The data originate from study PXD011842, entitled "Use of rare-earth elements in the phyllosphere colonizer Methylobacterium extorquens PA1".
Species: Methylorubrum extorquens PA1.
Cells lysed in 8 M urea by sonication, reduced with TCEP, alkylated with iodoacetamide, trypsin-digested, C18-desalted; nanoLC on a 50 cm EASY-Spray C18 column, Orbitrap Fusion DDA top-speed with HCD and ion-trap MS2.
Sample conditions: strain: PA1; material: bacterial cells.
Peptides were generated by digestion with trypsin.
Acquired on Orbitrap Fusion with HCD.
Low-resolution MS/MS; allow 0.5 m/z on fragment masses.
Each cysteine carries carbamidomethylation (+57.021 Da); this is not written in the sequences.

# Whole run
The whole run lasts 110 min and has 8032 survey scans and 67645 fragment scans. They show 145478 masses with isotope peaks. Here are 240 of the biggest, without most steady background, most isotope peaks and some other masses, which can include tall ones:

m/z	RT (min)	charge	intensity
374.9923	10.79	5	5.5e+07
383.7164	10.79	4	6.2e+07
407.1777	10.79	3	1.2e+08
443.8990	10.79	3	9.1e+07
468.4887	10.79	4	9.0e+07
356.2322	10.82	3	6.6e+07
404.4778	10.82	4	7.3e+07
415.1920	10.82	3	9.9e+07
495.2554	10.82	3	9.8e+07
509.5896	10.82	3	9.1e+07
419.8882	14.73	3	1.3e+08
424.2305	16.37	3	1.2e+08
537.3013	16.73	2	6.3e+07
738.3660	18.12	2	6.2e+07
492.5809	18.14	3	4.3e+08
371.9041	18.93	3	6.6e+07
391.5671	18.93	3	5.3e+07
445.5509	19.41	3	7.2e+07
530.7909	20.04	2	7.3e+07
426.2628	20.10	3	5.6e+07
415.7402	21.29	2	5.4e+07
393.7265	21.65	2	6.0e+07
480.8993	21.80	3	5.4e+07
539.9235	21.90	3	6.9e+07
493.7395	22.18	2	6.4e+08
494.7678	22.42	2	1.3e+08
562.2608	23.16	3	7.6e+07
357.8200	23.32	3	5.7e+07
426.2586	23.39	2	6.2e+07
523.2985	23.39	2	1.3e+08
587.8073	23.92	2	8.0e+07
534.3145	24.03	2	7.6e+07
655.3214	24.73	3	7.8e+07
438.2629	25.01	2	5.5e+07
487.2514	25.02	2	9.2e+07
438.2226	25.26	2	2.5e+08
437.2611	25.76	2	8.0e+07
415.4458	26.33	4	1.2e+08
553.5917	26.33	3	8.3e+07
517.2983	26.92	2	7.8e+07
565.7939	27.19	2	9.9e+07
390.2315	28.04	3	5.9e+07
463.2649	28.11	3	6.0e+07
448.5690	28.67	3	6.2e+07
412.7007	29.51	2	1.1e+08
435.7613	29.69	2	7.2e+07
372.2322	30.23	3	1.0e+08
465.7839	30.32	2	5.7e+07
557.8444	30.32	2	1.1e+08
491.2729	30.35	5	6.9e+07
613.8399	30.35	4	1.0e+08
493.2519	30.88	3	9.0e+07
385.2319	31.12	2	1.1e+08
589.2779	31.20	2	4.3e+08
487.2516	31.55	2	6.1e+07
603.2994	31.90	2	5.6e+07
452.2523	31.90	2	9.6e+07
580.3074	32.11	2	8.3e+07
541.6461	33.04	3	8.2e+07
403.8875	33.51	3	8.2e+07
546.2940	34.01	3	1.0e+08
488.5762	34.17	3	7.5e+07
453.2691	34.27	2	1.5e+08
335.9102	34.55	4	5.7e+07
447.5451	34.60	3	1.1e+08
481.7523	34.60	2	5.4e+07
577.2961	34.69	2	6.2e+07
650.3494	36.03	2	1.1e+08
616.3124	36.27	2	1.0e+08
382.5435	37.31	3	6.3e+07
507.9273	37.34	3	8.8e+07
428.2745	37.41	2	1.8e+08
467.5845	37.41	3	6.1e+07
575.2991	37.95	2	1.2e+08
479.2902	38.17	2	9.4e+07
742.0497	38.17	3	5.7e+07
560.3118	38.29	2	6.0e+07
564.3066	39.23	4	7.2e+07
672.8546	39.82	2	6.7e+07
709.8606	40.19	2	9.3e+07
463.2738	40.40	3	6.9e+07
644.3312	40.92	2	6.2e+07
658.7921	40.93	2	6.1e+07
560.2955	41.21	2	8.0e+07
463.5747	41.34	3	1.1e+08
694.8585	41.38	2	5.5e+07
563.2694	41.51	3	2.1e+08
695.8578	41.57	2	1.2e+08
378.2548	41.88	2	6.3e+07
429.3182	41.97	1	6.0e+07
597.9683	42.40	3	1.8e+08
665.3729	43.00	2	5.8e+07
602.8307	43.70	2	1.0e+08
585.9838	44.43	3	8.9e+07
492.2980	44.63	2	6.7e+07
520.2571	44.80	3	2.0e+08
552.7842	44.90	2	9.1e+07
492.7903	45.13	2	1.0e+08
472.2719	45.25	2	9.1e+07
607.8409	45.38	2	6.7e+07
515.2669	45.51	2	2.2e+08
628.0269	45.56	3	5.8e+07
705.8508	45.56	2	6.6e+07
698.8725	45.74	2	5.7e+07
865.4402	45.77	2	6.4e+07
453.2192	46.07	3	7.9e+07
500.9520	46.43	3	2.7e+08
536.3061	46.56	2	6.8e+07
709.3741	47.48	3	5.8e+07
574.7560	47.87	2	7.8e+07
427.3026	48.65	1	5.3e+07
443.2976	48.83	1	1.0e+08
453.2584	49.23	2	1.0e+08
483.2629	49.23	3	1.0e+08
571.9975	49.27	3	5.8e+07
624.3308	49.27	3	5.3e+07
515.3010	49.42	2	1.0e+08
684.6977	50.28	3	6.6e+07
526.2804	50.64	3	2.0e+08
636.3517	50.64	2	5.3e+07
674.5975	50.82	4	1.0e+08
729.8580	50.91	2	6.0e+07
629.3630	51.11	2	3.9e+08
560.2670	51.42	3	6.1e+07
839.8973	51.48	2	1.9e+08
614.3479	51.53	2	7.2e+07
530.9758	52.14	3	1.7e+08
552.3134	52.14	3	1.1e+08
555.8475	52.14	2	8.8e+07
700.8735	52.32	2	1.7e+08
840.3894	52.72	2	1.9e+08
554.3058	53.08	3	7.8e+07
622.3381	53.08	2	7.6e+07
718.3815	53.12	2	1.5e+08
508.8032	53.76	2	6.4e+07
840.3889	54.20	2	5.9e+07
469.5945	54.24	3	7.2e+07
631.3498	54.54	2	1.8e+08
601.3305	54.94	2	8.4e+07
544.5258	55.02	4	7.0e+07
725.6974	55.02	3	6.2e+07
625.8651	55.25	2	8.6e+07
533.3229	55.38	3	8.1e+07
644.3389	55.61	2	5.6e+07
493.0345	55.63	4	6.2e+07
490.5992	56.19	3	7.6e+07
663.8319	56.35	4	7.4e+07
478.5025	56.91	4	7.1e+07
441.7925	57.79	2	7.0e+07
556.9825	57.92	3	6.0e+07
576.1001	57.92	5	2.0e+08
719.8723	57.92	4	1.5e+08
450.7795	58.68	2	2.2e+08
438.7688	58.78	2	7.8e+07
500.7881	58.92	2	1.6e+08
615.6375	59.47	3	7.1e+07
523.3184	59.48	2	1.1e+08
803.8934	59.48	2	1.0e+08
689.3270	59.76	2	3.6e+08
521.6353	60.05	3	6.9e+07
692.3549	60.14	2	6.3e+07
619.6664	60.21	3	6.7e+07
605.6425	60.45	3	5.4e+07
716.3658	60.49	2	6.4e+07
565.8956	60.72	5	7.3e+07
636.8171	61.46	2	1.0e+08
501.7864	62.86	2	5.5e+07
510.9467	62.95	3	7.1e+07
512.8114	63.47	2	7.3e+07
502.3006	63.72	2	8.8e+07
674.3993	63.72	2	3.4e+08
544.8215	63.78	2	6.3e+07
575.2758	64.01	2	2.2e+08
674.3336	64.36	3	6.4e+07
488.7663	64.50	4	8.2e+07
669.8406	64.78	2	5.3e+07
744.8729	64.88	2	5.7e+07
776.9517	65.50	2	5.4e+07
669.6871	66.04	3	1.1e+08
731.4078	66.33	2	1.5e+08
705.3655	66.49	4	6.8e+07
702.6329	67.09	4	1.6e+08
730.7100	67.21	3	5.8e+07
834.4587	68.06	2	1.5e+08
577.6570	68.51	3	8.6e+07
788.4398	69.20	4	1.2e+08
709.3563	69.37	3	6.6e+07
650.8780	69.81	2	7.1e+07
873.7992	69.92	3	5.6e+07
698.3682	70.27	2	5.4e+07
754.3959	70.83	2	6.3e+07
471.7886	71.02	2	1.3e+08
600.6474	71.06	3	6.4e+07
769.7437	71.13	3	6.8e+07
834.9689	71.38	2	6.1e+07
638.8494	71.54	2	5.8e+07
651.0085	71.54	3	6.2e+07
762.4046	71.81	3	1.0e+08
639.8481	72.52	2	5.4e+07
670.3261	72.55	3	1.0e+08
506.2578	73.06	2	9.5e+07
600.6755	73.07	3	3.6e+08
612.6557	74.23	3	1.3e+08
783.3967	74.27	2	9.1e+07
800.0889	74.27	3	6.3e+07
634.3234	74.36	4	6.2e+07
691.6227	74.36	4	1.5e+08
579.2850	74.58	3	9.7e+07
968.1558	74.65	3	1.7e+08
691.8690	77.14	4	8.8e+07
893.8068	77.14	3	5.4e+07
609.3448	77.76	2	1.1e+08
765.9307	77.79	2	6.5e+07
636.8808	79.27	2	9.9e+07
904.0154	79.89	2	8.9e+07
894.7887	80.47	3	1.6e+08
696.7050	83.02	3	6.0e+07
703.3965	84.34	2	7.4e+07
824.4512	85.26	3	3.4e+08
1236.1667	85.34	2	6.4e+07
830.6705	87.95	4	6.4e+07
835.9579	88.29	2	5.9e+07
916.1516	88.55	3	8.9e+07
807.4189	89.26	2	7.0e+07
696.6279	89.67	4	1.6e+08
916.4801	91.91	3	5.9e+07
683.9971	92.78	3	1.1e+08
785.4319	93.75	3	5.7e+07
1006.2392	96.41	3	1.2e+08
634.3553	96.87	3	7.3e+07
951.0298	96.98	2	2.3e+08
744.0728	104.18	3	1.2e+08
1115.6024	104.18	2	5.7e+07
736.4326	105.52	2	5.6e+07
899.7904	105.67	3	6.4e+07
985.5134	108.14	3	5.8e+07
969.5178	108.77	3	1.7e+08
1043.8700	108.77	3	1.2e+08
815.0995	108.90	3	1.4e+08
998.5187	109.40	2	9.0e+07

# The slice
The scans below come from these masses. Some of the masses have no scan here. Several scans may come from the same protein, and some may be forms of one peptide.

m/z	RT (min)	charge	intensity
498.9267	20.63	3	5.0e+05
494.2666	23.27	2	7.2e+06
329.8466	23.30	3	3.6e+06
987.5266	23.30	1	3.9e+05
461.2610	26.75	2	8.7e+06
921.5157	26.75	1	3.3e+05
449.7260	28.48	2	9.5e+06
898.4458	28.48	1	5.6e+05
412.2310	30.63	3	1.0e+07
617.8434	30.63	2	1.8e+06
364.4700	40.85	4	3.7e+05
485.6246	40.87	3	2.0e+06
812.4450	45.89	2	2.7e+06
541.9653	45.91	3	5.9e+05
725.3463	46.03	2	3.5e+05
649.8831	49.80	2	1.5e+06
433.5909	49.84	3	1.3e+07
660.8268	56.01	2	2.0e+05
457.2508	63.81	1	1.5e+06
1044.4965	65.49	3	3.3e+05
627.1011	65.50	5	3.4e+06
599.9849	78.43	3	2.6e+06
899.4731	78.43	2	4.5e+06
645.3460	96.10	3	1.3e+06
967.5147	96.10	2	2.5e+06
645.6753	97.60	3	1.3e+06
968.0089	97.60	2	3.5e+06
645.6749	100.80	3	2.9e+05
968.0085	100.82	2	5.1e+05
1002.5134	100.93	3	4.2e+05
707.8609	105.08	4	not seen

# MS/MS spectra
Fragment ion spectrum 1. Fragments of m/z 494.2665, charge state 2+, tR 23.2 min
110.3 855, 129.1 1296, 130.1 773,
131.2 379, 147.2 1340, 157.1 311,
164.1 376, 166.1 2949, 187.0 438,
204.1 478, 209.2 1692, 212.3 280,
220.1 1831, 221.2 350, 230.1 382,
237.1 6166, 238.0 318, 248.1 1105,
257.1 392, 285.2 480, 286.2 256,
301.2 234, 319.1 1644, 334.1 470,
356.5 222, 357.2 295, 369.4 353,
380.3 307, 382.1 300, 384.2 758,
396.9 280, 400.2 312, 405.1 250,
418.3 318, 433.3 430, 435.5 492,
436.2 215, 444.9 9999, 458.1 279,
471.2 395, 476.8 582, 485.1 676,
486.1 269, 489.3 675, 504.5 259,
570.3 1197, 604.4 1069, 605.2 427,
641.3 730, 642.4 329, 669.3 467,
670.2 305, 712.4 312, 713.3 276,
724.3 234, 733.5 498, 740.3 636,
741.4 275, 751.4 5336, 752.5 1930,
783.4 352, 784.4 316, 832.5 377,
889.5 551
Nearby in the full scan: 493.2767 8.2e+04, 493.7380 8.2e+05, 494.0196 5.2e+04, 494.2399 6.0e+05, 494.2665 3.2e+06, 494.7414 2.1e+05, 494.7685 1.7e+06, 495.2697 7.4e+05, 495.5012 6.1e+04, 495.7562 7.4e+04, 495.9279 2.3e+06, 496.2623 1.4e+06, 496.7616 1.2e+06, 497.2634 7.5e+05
Best match: VHFDAVATK
Est. probability: 0.99
Protein: MaoC family dehydratase (KEC54_21300, A0AAX3WCD1, Methylorubrum extorquens)
Fragment annotation: {"129.1": "y1-18", "147.2": "y1", "209.2": "a2", "220.1": "b2-17", "230.1": "y2-18", "237.1": "b2", "248.1": "y2", "301.2": "y3-18", "319.1": "y3", "384.2": "b3", "400.2": "y4-18", "418.3": "y4", "444.9": "y8(2+)", "489.3": "y5", "570.3": "b5", "604.4": "y6", "605.2": "y6 isotope", "641.3": "a6", "669.3": "b6", "740.3": "b7", "741.4": "b7 isotope", "751.4": "y7", "752.5": "y7 isotope"}

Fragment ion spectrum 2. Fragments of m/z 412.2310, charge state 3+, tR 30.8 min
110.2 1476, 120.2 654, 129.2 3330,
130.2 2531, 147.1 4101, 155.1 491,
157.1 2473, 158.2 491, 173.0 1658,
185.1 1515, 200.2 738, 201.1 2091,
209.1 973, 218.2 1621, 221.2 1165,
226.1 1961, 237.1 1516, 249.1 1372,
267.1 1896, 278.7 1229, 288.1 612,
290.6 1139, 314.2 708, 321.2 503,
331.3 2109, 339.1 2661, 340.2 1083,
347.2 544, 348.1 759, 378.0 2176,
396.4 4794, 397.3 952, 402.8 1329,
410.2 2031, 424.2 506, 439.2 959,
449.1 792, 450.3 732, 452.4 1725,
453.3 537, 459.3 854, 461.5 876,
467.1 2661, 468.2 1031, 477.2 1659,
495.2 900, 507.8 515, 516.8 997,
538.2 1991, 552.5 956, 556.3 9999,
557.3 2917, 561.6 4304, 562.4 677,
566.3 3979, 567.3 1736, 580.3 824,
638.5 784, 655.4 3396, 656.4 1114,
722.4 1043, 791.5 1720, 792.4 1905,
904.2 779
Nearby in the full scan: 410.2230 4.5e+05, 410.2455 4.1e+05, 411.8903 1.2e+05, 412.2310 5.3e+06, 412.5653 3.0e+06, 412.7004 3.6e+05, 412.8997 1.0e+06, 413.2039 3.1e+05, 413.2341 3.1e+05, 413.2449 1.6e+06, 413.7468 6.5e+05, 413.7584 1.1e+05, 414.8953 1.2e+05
Best match: IAEEHVPQLAK
Est. probability: 0.99
Protein: MaoC family dehydratase (KEC54_21300, A0AAX3WCD1, Methylorubrum extorquens)
Fragment annotation: {"110.2": "immonium H", "129.2": "y1-18", "147.1": "y1", "157.1": "a2", "185.1": "b2", "200.2": "y2-18", "201.1": "y2-17", "218.2": "y2", "278.7": "y5(2+)", "290.6": "b5(2+)", "314.2": "b3", "331.3": "y3", "459.3": "y4", "461.5": "y8(2+)", "556.3": "y5", "557.3": "y5 isotope", "561.6": "y10(2+)", "580.3": "b5", "638.5": "y6-17", "655.4": "y6", "656.4": "y6 isotope", "792.4": "y7"}

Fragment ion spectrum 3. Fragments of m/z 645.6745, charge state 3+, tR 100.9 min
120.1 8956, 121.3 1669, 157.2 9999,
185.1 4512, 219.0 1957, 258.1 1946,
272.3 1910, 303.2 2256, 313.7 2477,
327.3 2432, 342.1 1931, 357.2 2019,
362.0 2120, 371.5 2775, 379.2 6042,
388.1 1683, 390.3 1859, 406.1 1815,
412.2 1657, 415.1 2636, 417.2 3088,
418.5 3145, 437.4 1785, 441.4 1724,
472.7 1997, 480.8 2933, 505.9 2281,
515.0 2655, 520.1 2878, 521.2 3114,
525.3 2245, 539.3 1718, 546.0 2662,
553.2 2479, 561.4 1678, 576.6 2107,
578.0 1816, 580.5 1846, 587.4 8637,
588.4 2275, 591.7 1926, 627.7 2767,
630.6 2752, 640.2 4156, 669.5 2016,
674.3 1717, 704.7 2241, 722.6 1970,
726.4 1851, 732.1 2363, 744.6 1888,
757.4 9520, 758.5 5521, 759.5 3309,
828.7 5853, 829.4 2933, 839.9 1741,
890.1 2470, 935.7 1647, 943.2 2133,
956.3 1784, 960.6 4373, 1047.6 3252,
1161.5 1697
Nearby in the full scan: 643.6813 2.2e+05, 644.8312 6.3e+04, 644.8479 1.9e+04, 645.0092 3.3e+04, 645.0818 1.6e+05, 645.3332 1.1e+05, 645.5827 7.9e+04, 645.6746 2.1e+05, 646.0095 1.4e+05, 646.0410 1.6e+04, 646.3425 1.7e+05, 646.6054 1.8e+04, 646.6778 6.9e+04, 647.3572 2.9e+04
Best match: ALSFN[Deamidated]GLANAFAIGGINAGR
Est. probability: 0.95
Protein: MaoC family dehydratase (KEC54_21300, A0AAX3WCD1, Methylorubrum extorquens)
Fragment annotation: {"120.1": "immonium F", "157.2": "a2 or y1-18", "185.1": "b2", "272.3": "b3", "303.2": "y3", "379.2": "y8(2+)", "417.2": "y4", "480.8": "b10(2+)", "587.4": "y6", "588.4": "y6 isotope", "640.2": "p-18(3+)", "757.4": "y8", "758.5": "y8 isotope", "828.7": "y9", "960.6": "b10"}

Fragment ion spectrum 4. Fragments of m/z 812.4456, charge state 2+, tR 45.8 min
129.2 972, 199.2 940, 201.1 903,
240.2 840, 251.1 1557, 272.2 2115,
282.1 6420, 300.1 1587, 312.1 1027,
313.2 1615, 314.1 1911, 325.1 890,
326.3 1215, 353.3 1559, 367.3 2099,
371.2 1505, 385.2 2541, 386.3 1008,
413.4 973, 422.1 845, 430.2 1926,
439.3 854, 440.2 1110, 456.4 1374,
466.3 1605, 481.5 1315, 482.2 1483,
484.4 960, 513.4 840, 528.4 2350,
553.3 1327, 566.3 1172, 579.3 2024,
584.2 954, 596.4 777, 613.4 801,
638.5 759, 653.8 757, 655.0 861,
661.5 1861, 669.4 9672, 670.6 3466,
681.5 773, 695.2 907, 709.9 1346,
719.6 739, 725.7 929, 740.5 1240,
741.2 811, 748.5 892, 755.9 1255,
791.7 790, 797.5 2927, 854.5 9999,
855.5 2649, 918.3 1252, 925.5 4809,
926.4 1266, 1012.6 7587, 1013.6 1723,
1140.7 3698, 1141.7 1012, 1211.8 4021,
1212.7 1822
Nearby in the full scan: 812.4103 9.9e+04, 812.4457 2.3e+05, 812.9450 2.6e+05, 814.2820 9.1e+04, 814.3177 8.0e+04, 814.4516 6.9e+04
Best match: VSLIAQSAGGAPAAGTPR
Est. probability: 0.99
Protein: Protein TolR (tolR, A0AAX3WMH1, Methylorubrum extorquens)
Fragment annotation: {"272.2": "y2", "282.1": "b3-18", "300.1": "b3", "413.4": "b4", "430.2": "y4", "456.4": "a5", "466.3": "b5-18", "484.4": "b5", "653.8": "y15-18(2+)", "669.4": "y7", "670.6": "y7 isotope", "681.5": "b7-18", "719.6": "y16(2+)", "740.5": "y8", "797.5": "y9", "854.5": "y10", "855.5": "y10 isotope", "925.5": "y11", "926.4": "y11 isotope", "1012.6": "y12", "1013.6": "y12 isotope", "1140.7": "y13", "1141.7": "y13 isotope", "1211.8": "y14", "1212.7": "y14 isotope"}

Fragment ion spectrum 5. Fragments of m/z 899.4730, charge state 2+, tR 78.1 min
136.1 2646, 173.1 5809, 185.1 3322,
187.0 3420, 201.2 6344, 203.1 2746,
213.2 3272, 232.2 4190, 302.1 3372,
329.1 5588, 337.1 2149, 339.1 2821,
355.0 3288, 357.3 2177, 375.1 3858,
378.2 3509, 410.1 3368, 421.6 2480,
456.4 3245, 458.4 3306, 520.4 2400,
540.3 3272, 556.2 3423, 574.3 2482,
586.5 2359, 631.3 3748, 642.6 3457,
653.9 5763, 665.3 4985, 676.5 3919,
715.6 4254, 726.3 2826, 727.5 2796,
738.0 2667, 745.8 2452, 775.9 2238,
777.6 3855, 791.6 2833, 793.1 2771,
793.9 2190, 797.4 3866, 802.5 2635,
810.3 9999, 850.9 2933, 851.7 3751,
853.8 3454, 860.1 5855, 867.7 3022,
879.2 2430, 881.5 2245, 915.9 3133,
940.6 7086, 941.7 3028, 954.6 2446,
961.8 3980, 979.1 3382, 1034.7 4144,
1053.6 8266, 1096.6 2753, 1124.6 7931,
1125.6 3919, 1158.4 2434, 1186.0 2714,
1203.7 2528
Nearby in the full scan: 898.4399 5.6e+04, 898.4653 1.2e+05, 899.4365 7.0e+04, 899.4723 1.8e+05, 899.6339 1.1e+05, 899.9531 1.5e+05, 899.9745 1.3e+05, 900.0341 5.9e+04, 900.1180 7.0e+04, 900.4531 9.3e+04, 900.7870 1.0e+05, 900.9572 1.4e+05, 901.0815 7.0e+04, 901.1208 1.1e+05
Best match: TVTTGDVALYTALYGPR
Est. probability: 0.99
Protein: MaoC family dehydratase (KEC54_21300, A0AAX3WCD1, Methylorubrum extorquens)
Fragment annotation: {"136.1": "immonium Y", "173.1": "a2", "201.2": "b2", "302.1": "b3", "676.5": "y6", "777.6": "y7", "940.6": "y8", "941.7": "y8 isotope", "1053.6": "y9", "1124.6": "y10", "1125.6": "y10 isotope"}

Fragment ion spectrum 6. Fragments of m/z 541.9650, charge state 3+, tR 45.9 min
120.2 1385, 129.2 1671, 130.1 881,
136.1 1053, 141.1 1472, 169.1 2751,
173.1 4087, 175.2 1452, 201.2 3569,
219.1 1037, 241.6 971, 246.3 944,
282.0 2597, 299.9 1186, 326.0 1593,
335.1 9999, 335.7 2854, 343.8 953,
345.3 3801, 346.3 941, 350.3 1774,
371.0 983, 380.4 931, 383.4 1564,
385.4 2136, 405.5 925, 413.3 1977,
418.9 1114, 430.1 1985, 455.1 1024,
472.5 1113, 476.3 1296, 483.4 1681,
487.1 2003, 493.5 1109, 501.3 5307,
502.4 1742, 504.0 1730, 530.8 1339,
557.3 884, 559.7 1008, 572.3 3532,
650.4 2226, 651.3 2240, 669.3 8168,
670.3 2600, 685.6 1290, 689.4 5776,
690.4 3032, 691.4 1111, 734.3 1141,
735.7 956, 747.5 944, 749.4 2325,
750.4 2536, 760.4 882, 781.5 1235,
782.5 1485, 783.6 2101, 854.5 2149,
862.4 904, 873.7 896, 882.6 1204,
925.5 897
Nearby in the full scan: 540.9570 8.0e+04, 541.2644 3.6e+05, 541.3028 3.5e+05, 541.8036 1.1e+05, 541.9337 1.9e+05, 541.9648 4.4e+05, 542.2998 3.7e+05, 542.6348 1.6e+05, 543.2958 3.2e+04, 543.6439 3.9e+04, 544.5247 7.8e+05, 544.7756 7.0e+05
Same neutral mass as scan 4, at another charge and at about the same time. The peaks in common include scan 4's b4, y4, y7, y10 and y11.
Best match: VSLIAQSAGGAPAAGTPR
Est. probability: 0.99
Protein: Protein TolR (tolR, A0AAX3WMH1, Methylorubrum extorquens)
Fragment annotation: {"169.1": "b2-18", "175.2": "y1", "413.3": "b4", "430.1": "y4", "501.3": "y5", "502.4": "y5 isotope", "572.3": "y6", "651.3": "y7-18", "669.3": "y7", "670.3": "y7 isotope", "854.5": "y10", "925.5": "y11"}

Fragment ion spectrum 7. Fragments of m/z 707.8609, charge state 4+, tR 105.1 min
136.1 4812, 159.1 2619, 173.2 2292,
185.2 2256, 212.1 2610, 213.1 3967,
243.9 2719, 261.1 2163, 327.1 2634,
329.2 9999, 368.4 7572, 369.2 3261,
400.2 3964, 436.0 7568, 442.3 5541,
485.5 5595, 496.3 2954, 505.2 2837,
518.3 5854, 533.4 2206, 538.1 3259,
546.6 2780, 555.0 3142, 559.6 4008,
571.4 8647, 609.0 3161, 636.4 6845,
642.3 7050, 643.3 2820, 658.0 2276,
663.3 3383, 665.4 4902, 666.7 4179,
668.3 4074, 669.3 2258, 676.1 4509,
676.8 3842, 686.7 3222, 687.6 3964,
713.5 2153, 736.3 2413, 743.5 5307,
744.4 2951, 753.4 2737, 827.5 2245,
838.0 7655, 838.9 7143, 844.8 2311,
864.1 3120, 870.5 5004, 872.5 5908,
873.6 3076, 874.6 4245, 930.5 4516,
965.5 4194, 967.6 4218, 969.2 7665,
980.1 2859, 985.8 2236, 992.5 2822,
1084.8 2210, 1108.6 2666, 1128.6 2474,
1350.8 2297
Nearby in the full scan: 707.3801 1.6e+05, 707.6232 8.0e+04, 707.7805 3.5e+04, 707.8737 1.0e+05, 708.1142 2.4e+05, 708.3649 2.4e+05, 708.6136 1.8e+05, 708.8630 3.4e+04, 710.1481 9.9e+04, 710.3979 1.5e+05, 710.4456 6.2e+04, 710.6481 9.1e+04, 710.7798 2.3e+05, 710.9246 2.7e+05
Best match: HVAPLFAGDTVYAWSEVLETAELPGR
Est. probability: 0.99
Protein: MaoC family dehydratase (KEC54_21300, A0AAX3WCD1, Methylorubrum extorquens)
Fragment annotation: {"136.1": "immonium Y", "159.1": "immonium W", "329.2": "y3", "442.3": "y4", "505.2": "b10(2+)", "518.3": "b5", "555.0": "b11(2+)", "571.4": "y5", "636.4": "b12(2+)", "642.3": "y6", "643.3": "y6 isotope", "665.4": "b6", "736.3": "b7", "743.5": "y7", "744.4": "y7 isotope", "864.1": "b16-18(2+)", "872.5": "y8", "873.6": "y8 isotope", "992.5": "b10-17", "1108.6": "b11"}

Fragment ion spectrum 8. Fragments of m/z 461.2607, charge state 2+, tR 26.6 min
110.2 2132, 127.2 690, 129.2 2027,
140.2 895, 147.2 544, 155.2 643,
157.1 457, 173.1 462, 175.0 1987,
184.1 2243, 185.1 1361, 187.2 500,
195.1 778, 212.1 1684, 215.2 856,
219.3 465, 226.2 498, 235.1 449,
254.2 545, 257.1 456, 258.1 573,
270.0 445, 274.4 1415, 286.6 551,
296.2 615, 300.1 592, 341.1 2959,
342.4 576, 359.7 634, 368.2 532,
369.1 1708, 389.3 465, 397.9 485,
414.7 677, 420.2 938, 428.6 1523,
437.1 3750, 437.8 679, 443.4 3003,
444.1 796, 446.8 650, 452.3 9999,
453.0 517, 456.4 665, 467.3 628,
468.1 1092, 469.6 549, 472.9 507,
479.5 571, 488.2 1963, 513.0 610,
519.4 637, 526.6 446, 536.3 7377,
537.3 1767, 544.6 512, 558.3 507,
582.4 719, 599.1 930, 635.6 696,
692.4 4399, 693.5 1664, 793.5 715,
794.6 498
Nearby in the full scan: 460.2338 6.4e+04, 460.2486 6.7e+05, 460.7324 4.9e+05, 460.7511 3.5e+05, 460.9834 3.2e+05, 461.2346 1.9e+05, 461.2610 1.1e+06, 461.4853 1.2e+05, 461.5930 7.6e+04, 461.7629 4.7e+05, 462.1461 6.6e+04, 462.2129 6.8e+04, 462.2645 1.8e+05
Best match: QTGVVYVR
Est. probability: 0.99
Protein: MaoC family dehydratase (KEC54_21300, A0AAX3WCD1, Methylorubrum extorquens)
Fragment annotation: {"157.1": "y1-18", "175.0": "y1", "212.1": "b2-18", "257.1": "y2-17", "270.0": "b3-17", "274.4": "y2", "368.2": "b4-18", "369.1": "b4-17", "420.2": "y3-17", "437.1": "y3", "452.3": "p-18(2+)", "467.3": "b5-18", "519.4": "y4-17", "536.3": "y4", "537.3": "y4 isotope", "692.4": "y6", "693.5": "y6 isotope", "793.5": "y7"}

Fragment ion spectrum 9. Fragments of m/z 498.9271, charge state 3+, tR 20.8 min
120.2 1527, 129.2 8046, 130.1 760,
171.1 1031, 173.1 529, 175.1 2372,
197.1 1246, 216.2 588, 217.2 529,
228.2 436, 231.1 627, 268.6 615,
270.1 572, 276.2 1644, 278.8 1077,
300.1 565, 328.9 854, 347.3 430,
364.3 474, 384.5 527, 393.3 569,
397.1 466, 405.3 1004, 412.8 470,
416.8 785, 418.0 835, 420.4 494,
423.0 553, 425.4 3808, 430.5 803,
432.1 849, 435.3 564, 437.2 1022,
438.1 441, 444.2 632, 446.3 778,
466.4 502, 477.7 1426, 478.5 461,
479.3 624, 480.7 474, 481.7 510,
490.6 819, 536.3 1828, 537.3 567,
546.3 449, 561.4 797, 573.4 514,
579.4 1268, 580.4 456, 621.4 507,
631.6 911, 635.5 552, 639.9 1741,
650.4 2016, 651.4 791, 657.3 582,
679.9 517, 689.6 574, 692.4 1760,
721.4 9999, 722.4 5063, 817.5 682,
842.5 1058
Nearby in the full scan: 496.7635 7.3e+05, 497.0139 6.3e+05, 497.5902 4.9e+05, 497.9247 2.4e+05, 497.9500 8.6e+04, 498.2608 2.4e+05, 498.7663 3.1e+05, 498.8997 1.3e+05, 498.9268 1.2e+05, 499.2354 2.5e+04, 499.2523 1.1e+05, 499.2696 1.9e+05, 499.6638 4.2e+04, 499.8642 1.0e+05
Against scan 8, this peptide measures about 573.25 Da heavier. Recurring here: scan 8's y1, y3, y4 and y6.
Best match: ESSNRQTGVVYVR
Est. probability: 0.95
Protein: MaoC family dehydratase (KEC54_21300, A0AAX3WCD1, Methylorubrum extorquens)
Fragment annotation: {"175.1": "y1", "276.2": "a3", "418.0": "b4", "430.5": "b8(2+)", "437.2": "y3", "536.3": "y4", "537.3": "y4 isotope", "635.5": "y5", "639.9": "y11(2+)", "692.4": "y6"}

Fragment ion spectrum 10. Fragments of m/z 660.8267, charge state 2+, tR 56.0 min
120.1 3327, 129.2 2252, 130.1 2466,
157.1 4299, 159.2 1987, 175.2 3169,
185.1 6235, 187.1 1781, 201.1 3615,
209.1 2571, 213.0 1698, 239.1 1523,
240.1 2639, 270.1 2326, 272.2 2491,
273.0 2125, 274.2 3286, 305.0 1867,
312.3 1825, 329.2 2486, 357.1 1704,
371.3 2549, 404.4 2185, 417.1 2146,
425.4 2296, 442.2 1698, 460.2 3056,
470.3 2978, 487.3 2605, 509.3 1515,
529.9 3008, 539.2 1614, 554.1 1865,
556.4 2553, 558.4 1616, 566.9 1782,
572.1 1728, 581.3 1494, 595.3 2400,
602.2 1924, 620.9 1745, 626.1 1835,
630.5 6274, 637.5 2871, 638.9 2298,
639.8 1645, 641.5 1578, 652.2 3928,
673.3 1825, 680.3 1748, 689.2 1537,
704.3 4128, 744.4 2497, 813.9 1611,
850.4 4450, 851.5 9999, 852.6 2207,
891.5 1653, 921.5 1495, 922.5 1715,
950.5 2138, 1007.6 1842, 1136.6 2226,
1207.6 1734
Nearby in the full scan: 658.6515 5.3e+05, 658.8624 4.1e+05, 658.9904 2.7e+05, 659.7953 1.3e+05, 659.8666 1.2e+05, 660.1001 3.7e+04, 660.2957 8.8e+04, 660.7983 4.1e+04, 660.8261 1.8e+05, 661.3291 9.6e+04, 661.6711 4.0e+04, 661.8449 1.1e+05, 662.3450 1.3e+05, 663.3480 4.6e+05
Best match: LAEGVFDEADVR
Est. probability: 0.99
Protein: Alpha/beta hydrolase (KEC54_12240, A0AAX3WP16, Methylorubrum extorquens)
Fragment annotation: {"120.1": "immonium F", "157.1": "a2", "175.2": "y1", "185.1": "b2", "274.2": "y2", "371.3": "b4", "460.2": "y4", "470.3": "b5", "652.2": "p-18(2+)", "704.3": "y6", "851.5": "y7", "852.6": "y7 isotope", "950.5": "y8", "1007.6": "y9", "1136.6": "y10", "1207.6": "y11"}

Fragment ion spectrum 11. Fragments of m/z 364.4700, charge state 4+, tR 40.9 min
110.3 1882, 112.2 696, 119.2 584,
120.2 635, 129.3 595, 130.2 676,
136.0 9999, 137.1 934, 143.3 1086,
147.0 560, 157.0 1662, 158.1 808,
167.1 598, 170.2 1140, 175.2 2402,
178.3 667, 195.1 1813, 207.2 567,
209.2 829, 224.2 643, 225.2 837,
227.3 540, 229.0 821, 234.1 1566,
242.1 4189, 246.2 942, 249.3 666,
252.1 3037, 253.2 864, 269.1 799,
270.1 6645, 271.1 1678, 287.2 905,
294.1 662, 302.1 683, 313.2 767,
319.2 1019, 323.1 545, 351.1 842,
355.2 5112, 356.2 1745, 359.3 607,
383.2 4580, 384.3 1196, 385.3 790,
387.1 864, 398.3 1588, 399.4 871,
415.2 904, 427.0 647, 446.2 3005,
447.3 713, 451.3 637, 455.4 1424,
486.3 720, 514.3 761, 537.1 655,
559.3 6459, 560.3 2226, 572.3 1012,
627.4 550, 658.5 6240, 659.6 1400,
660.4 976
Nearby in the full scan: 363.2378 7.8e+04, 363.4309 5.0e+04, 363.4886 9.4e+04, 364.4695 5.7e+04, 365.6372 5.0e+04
Best match: RLIYGGHVISLAR
Est. probability: 0.99
Protein: MaoC family dehydratase (KEC54_21300, A0AAX3WCD1, Methylorubrum extorquens)
Fragment annotation: {"136.0": "immonium Y", "175.2": "y1", "242.1": "a2", "246.2": "y2", "252.1": "b2-18", "270.1": "b2", "355.2": "a3", "359.3": "y3", "383.2": "b3", "384.3": "b3 isotope", "398.3": "y7(2+)", "446.2": "y4", "447.3": "y4 isotope", "455.4": "y9(2+)", "559.3": "y5", "560.3": "y5 isotope", "658.5": "y6", "659.6": "y6 isotope"}

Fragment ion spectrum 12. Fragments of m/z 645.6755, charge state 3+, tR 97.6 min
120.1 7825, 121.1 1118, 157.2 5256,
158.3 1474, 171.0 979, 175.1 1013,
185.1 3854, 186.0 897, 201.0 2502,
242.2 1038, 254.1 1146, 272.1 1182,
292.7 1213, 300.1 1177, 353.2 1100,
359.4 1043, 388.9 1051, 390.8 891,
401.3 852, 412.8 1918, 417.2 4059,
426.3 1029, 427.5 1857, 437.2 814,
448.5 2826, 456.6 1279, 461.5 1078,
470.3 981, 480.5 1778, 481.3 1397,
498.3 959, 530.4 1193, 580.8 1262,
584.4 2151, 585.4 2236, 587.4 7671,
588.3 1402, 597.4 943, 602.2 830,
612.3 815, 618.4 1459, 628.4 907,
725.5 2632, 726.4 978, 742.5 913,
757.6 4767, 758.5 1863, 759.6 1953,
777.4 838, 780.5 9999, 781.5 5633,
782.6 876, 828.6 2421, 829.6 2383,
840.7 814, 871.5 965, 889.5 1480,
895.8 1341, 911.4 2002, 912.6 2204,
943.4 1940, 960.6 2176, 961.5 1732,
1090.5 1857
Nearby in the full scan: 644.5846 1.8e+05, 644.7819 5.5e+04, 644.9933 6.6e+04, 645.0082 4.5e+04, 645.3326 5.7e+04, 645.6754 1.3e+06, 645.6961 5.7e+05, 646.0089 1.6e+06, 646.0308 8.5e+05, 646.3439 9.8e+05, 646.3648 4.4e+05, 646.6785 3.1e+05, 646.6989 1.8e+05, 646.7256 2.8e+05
Same precursor as scan 3, but 3 min earlier. Shared peaks include that scan's b2, b10, y4, y6, y8 and y9.
Best match: ALSFN[Deamidated]GLANAFAIGGINAGR
Est. probability: 0.95
Protein: MaoC family dehydratase (KEC54_21300, A0AAX3WCD1, Methylorubrum extorquens)
Fragment annotation: {"120.1": "immonium F", "157.2": "a2 or y1-18", "175.1": "y1", "185.1": "b2", "401.3": "b4-18", "417.2": "y4", "530.4": "y5", "580.8": "y12(2+) or b12-18(2+)", "587.4": "y6", "588.3": "y6 isotope", "757.6": "y8", "758.5": "y8 isotope", "828.6": "y9", "871.5": "b9-18", "889.5": "b9", "960.6": "b10"}

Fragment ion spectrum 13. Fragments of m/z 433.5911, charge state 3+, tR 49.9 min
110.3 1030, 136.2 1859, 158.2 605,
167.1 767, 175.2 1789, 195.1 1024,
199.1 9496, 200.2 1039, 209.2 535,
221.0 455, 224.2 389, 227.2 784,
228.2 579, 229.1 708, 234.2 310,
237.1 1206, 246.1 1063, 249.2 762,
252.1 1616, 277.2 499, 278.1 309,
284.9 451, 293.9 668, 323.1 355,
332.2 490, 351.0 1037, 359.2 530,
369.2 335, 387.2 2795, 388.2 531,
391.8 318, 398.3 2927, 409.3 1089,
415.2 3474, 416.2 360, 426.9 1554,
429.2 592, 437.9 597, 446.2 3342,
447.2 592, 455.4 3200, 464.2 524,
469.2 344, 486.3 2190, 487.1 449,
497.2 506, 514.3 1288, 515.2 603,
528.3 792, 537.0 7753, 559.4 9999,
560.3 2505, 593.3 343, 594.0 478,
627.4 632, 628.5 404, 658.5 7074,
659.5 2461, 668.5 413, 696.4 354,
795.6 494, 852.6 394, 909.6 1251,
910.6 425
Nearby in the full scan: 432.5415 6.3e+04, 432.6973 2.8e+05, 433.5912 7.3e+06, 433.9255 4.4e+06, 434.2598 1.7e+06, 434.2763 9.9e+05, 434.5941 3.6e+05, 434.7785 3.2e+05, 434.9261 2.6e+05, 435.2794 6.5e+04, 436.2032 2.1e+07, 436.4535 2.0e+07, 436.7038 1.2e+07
Relative to scan 11, the neutral mass is about 156.10 Da lighter. The peaks in common include scan 11's y1, y2, y3, y4, y5, y6, y7(2+) and y9(2+). Moved by the same mass: scan 11's b3 to 227.2 (b2 here).
Best match: LIYGGHVISLAR
Est. probability: 0.99
Protein: MaoC family dehydratase (KEC54_21300, A0AAX3WCD1, Methylorubrum extorquens)
Fragment annotation: {"110.3": "immonium H", "136.2": "immonium Y", "175.2": "y1", "199.1": "a2", "209.2": "b2-18", "227.2": "b2", "246.1": "y2", "359.2": "y3", "398.3": "y7(2+)", "426.9": "y8(2+)", "446.2": "y4", "455.4": "y9(2+)", "486.3": "b5-18", "487.1": "b5-18 isotope", "537.0": "y10(2+)", "559.4": "y5", "560.3": "y5 isotope", "593.3": "y11(2+)", "658.5": "y6", "659.5": "y6 isotope", "795.6": "y7", "852.6": "y8", "909.6": "y9", "910.6": "y9 isotope"}

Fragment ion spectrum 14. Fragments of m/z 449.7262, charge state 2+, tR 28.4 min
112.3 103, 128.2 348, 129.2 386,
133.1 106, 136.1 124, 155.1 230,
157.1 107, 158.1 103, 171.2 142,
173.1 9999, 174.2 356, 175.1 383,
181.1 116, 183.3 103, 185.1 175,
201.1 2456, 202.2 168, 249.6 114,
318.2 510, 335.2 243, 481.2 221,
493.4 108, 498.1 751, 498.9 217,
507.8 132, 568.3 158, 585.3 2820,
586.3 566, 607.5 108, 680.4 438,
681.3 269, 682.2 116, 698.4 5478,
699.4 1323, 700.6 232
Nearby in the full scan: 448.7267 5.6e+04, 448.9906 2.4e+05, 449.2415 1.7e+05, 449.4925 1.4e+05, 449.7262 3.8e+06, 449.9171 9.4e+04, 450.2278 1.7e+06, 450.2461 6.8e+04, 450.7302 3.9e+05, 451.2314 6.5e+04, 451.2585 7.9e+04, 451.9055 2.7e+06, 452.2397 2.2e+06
Best match: TVLSYCR
Est. probability: 0.99
Protein: MaoC family dehydratase (KEC54_21300, A0AAX3WCD1, Methylorubrum extorquens)
Fragment annotation: {"136.1": "immonium Y", "173.1": "a2", "175.1": "y1", "201.1": "b2", "318.2": "y2-17", "335.2": "y2", "481.2": "y3-17", "498.1": "y3", "498.9": "y3 isotope", "585.3": "y4", "586.3": "y4 isotope", "680.4": "y5-18", "698.4": "y5", "699.4": "y5 isotope"}

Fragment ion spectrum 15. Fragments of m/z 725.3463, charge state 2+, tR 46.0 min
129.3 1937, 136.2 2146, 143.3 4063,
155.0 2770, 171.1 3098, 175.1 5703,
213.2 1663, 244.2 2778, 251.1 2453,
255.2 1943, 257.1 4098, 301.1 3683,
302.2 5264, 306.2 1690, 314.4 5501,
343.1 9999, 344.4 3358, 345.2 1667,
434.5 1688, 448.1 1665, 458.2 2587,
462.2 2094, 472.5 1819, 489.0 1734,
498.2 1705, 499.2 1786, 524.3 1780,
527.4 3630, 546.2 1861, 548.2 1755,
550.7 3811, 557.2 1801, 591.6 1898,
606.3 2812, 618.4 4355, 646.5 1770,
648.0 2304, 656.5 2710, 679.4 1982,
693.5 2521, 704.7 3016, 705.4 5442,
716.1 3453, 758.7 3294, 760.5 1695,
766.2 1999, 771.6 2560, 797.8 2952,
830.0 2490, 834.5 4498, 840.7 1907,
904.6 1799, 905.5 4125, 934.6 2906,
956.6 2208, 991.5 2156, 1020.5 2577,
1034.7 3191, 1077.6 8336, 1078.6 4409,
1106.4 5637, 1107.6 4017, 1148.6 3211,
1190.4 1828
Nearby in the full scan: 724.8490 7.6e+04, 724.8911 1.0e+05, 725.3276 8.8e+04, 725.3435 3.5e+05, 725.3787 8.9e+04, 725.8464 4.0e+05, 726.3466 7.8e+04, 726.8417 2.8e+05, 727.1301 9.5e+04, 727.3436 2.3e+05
Best match: AVMAGDAESGVGVMR
Est. probability: 0.99
Protein: methionyl-tRNA formyltransferase (BK022_07215, A0A1S1P814, Methylorubrum extorquens)
Fragment annotation: {"143.3": "a2", "171.1": "b2", "175.1": "y1", "302.2": "b3", "306.2": "y2", "462.2": "y4", "527.4": "b6-18", "618.4": "y6", "705.4": "y7", "716.1": "p-18(2+)", "834.5": "y8", "905.5": "y9", "1020.5": "y10", "1077.6": "y11", "1078.6": "y11 isotope", "1148.6": "y12"}

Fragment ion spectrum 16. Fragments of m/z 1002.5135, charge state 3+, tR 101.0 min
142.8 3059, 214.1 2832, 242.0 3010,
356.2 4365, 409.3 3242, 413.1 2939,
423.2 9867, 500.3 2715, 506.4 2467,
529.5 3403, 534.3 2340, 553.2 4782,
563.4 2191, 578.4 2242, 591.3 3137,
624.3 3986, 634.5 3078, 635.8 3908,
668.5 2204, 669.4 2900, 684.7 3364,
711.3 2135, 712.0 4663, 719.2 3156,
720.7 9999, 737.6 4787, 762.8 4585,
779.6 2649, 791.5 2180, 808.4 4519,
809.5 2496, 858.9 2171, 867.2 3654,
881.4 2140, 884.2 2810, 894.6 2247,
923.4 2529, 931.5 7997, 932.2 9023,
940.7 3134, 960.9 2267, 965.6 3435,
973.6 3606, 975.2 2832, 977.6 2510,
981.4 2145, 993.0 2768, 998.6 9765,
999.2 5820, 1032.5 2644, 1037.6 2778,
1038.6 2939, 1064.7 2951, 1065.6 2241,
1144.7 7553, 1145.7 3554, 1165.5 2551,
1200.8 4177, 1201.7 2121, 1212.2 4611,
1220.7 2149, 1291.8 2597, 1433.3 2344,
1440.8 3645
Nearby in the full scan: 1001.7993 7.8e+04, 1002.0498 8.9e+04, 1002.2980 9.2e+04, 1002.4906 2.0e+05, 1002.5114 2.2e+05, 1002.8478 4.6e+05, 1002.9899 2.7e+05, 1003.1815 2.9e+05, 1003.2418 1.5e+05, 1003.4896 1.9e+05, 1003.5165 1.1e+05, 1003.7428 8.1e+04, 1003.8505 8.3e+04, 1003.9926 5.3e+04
Best match: [Carbamyl]-VVNPADLAHALPPLDPAAYDNALAGSPHR
Est. probability: 0.80
Protein: MaoC family dehydratase (KEC54_21300, A0AAX3WCD1, Methylorubrum extorquens), if the peptide is right
Fragment annotation: {"214.1": "a2", "242.0": "b2", "356.2": "b3", "409.3": "y3", "506.4": "b5-18", "553.2": "y5", "624.3": "y6", "720.7": "y14(2+)", "737.6": "y7", "791.5": "y8-17", "808.4": "y8", "809.5": "y8 isotope", "858.9": "b17-18(2+)", "884.2": "y26(3+)", "894.6": "b18-18(2+)", "931.5": "y18(2+)", "1037.6": "y10", "1144.7": "b11", "1145.7": "b11 isotope", "1200.8": "y11", "1201.7": "y11 isotope"}

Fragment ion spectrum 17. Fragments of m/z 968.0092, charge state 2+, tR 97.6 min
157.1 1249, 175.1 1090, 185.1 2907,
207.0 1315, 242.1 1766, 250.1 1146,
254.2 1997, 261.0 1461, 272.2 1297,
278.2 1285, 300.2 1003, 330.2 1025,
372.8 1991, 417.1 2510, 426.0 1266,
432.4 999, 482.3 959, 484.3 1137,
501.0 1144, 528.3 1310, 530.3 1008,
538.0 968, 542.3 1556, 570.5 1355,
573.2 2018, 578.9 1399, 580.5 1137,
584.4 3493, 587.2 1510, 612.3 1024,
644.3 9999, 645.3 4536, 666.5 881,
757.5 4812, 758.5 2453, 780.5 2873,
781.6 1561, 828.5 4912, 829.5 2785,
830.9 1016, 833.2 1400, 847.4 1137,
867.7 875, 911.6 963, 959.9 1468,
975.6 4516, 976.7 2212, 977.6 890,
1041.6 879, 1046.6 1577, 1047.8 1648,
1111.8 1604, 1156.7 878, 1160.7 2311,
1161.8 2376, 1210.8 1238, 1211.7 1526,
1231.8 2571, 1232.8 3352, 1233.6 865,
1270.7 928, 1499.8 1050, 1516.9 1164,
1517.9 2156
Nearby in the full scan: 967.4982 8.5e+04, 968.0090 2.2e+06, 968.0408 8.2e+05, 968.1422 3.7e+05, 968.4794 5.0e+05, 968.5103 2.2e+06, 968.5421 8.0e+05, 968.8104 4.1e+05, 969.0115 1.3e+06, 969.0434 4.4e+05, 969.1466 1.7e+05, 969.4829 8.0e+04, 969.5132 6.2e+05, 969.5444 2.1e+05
The same neutral mass as scan 12, in a different charge state and at about the same time. Shared peaks include that scan's b2, y1, y5, y6, y8 and y9.
Best match: ALSFN[Deamidated]GLANAFAIGGINAGR
Est. probability: 0.80
Other possibilities: ALSFNGLAN[Deamidated]AFAIGGINAGR 0.05
The fragments leave the site open.
Protein: MaoC family dehydratase (KEC54_21300, A0AAX3WCD1, Methylorubrum extorquens)
Fragment annotation, assuming the first: {"157.1": "y1-18 or a2", "175.1": "y1", "185.1": "b2", "254.2": "b3-18", "272.2": "b3", "530.3": "y5", "573.2": "b6-18", "587.2": "y6", "644.3": "y7", "645.3": "y7 isotope", "757.5": "y8", "828.5": "y9", "829.5": "y9 isotope", "975.6": "y10", "976.7": "y10 isotope", "1046.6": "y11", "1160.7": "y12", "1231.8": "y13", "1499.8": "y16-17", "1516.9": "y16"}

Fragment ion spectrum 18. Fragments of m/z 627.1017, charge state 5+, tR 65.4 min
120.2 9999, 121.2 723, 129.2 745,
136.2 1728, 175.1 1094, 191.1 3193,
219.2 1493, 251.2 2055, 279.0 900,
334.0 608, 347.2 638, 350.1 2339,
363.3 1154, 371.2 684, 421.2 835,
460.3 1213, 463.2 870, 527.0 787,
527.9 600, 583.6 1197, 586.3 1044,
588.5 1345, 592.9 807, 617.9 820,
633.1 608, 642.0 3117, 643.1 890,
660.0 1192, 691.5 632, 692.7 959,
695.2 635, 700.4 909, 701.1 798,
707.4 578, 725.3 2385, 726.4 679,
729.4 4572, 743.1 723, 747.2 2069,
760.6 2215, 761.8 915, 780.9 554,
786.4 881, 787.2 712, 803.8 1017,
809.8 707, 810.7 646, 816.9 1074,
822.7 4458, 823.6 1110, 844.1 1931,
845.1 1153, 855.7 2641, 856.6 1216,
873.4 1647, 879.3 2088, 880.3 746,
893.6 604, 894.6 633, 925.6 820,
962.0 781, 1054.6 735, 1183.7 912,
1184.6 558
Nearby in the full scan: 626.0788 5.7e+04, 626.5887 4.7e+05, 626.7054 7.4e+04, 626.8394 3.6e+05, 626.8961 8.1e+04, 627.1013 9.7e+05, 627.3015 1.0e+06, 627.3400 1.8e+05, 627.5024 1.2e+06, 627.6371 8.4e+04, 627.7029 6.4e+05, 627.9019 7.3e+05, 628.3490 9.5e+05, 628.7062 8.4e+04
Best match: FADYAVGEKIDHVDGMTVEEAEHQIATR
Est. probability: 0.99
Protein: MaoC family dehydratase (KEC54_21300, A0AAX3WCD1, Methylorubrum extorquens)
Fragment annotation: {"120.2": "immonium F", "136.2": "immonium Y", "175.1": "y1", "191.1": "a2", "219.2": "b2", "347.2": "y3", "363.3": "y6(2+)", "460.3": "y4", "463.2": "y8(2+)", "642.0": "y11(2+) or y17(3+)", "707.4": "y6-18", "725.3": "y6", "726.4": "y6 isotope", "780.9": "b14(2+)", "786.4": "y14(2+)", "822.7": "y22(3+)", "844.1": "y15(2+)", "855.7": "y23(3+)", "879.3": "y24(3+)", "893.6": "y16(2+)", "925.6": "y8 or b17(2+)", "962.0": "y17(2+)", "1054.6": "y9", "1183.7": "y10", "1184.6": "y10 isotope"}

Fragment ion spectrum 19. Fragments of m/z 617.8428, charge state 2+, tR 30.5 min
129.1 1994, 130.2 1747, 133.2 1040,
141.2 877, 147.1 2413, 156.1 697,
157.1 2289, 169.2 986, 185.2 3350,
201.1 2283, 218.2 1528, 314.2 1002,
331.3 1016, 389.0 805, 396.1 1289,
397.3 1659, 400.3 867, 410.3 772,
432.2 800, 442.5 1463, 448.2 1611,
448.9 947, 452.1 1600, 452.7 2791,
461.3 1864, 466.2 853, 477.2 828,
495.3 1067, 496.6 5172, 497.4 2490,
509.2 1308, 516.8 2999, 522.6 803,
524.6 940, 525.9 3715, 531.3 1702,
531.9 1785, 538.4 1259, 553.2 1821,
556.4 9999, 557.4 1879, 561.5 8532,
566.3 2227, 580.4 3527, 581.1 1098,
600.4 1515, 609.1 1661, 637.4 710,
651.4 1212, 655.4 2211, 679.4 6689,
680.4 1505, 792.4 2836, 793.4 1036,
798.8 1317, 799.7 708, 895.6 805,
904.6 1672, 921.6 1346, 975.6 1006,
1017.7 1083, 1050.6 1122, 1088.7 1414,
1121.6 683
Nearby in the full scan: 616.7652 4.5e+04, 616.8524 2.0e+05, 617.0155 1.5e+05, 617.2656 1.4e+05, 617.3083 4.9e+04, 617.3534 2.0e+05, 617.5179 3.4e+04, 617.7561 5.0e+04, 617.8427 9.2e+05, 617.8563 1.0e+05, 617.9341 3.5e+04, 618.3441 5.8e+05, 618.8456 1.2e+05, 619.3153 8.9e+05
Same neutral mass as scan 2, in a different charge state and at about the same time. Shared peaks include scan 2's y1, y2, y3, y5, y6, y7, y8(2+) and y10(2+).
Best match: IAEEHVPQLAK
Est. probability: 0.99
Protein: MaoC family dehydratase (KEC54_21300, A0AAX3WCD1, Methylorubrum extorquens)
Fragment annotation: {"129.1": "y1-18", "147.1": "y1", "157.1": "a2", "185.2": "b2", "218.2": "y2", "314.2": "b3", "331.3": "y3", "461.3": "y8(2+)", "525.9": "y9(2+)", "556.4": "y5", "557.4": "y5 isotope", "561.5": "y10(2+)", "580.4": "b5", "609.1": "p-18(2+)", "637.4": "y6-18", "651.4": "a6", "655.4": "y6", "679.4": "b6", "680.4": "b6 isotope", "792.4": "y7", "793.4": "y7 isotope", "904.6": "b8 or y8-17", "921.6": "y8", "1017.7": "b9", "1050.6": "y9", "1088.7": "b10", "1121.6": "y10"}

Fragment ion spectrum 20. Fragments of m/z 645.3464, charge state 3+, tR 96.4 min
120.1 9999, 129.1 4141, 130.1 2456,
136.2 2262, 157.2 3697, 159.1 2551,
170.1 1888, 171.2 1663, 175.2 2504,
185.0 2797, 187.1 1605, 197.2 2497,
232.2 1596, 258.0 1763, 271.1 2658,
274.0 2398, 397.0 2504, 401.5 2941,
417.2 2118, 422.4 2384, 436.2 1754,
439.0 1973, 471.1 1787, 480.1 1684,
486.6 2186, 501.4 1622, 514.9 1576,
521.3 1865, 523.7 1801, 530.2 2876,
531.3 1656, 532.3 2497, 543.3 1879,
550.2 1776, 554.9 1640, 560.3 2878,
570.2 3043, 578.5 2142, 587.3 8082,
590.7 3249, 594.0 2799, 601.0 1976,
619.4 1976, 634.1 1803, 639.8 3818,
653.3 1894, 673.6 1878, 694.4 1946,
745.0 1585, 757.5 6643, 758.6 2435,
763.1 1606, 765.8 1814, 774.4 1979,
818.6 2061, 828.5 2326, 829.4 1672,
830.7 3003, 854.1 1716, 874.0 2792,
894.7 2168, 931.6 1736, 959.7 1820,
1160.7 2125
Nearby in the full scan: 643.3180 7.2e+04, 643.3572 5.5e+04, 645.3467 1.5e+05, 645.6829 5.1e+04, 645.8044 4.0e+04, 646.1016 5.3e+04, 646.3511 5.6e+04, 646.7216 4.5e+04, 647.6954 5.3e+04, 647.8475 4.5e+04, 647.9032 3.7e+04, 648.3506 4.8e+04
Against scan 3, the neutral mass is about 0.98 Da lighter. Recurring here: scan 3's b2, y4, y6, y8 and y9.
Best match: ALSFNGLANAFAIGGINAGR
Est. probability: 0.99
Protein: MaoC family dehydratase (KEC54_21300, A0AAX3WCD1, Methylorubrum extorquens)
Fragment annotation: {"120.1": "immonium F", "157.2": "a2 or y1-18", "175.2": "y1", "185.0": "b2", "232.2": "y2", "417.2": "y4", "523.7": "y11(2+)", "530.2": "y5", "587.3": "y6", "639.8": "p-18(3+)", "757.5": "y8", "774.4": "b8", "828.5": "y9", "959.7": "b10", "1160.7": "y12"}

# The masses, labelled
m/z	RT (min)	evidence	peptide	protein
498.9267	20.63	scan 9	ESSNRQTGVVYVR	MaoC family dehydratase (A0AAX3WCD1)
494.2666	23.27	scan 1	VHFDAVATK	MaoC family dehydratase (A0AAX3WCD1)
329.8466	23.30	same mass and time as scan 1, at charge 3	VHFDAVATK	MaoC family dehydratase (A0AAX3WCD1)
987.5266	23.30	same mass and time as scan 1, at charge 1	VHFDAVATK	MaoC family dehydratase (A0AAX3WCD1)
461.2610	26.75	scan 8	QTGVVYVR	MaoC family dehydratase (A0AAX3WCD1)
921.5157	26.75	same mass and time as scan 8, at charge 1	QTGVVYVR	MaoC family dehydratase (A0AAX3WCD1)
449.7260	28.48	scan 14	TVLSYCR	MaoC family dehydratase (A0AAX3WCD1)
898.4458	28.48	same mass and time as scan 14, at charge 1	TVLSYCR	MaoC family dehydratase (A0AAX3WCD1)
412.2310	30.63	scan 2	IAEEHVPQLAK	MaoC family dehydratase (A0AAX3WCD1)
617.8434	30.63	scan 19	IAEEHVPQLAK	MaoC family dehydratase (A0AAX3WCD1)
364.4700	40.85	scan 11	RLIYGGHVISLAR	MaoC family dehydratase (A0AAX3WCD1)
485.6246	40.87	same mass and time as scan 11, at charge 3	RLIYGGHVISLAR	MaoC family dehydratase (A0AAX3WCD1)
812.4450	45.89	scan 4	VSLIAQSAGGAPAAGTPR	tolR
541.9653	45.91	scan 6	VSLIAQSAGGAPAAGTPR	tolR
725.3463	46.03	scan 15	AVMAGDAESGVGVMR	methionyl-tRNA formyltransferase (A0A1S1P814)
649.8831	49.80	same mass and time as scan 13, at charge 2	LIYGGHVISLAR	MaoC family dehydratase (A0AAX3WCD1)
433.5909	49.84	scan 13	LIYGGHVISLAR	MaoC family dehydratase (A0AAX3WCD1)
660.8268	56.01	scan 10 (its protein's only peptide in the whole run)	LAEGVFDEADVR	Alpha/beta hydrolase (A0AAX3WP16) (rests on one peptide)
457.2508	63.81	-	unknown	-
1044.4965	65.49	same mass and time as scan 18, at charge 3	FADYAVGEKIDHVDGMTVEEAEHQIATR	MaoC family dehydratase (A0AAX3WCD1)
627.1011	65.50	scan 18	FADYAVGEKIDHVDGMTVEEAEHQIATR	MaoC family dehydratase (A0AAX3WCD1)
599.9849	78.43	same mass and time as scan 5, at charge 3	TVTTGDVALYTALYGPR	MaoC family dehydratase (A0AAX3WCD1)
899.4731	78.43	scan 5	TVTTGDVALYTALYGPR	MaoC family dehydratase (A0AAX3WCD1)
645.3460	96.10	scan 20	ALSFNGLANAFAIGGINAGR	MaoC family dehydratase (A0AAX3WCD1)
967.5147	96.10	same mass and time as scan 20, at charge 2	ALSFNGLANAFAIGGINAGR	MaoC family dehydratase (A0AAX3WCD1)
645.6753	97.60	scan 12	ALSFN[Deamidated]GLANAFAIGGINAGR	MaoC family dehydratase (A0AAX3WCD1)
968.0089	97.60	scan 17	ALSFN[Deamidated]GLANAFAIGGINAGR (site uncertain)	MaoC family dehydratase (A0AAX3WCD1)
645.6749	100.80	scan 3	ALSFN[Deamidated]GLANAFAIGGINAGR	MaoC family dehydratase (A0AAX3WCD1)
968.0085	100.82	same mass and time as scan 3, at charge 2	ALSFN[Deamidated]GLANAFAIGGINAGR	MaoC family dehydratase (A0AAX3WCD1)
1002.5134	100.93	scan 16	[Carbamyl]-VVNPADLAHALPPLDPAAYDNALAGSPHR (uncertain)	MaoC family dehydratase (A0AAX3WCD1), if the peptide is right
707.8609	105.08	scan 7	HVAPLFAGDTVYAWSEVLETAELPGR	MaoC family dehydratase (A0AAX3WCD1)

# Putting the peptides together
- Scans 1, 2, 3, 5, 7, 8, 9, 11, 12, 13, 14, 17, 18, 19 and 20: 11 peptides of MaoC family dehydratase (KEC54_21300, A0AAX3WCD1, Methylorubrum extorquens). These scans cover residues 25-41, 114-126, 136-142, 155-165, 195-222, 230-238 and 245-303 of its 348 residues. Scan 16 may belong here too.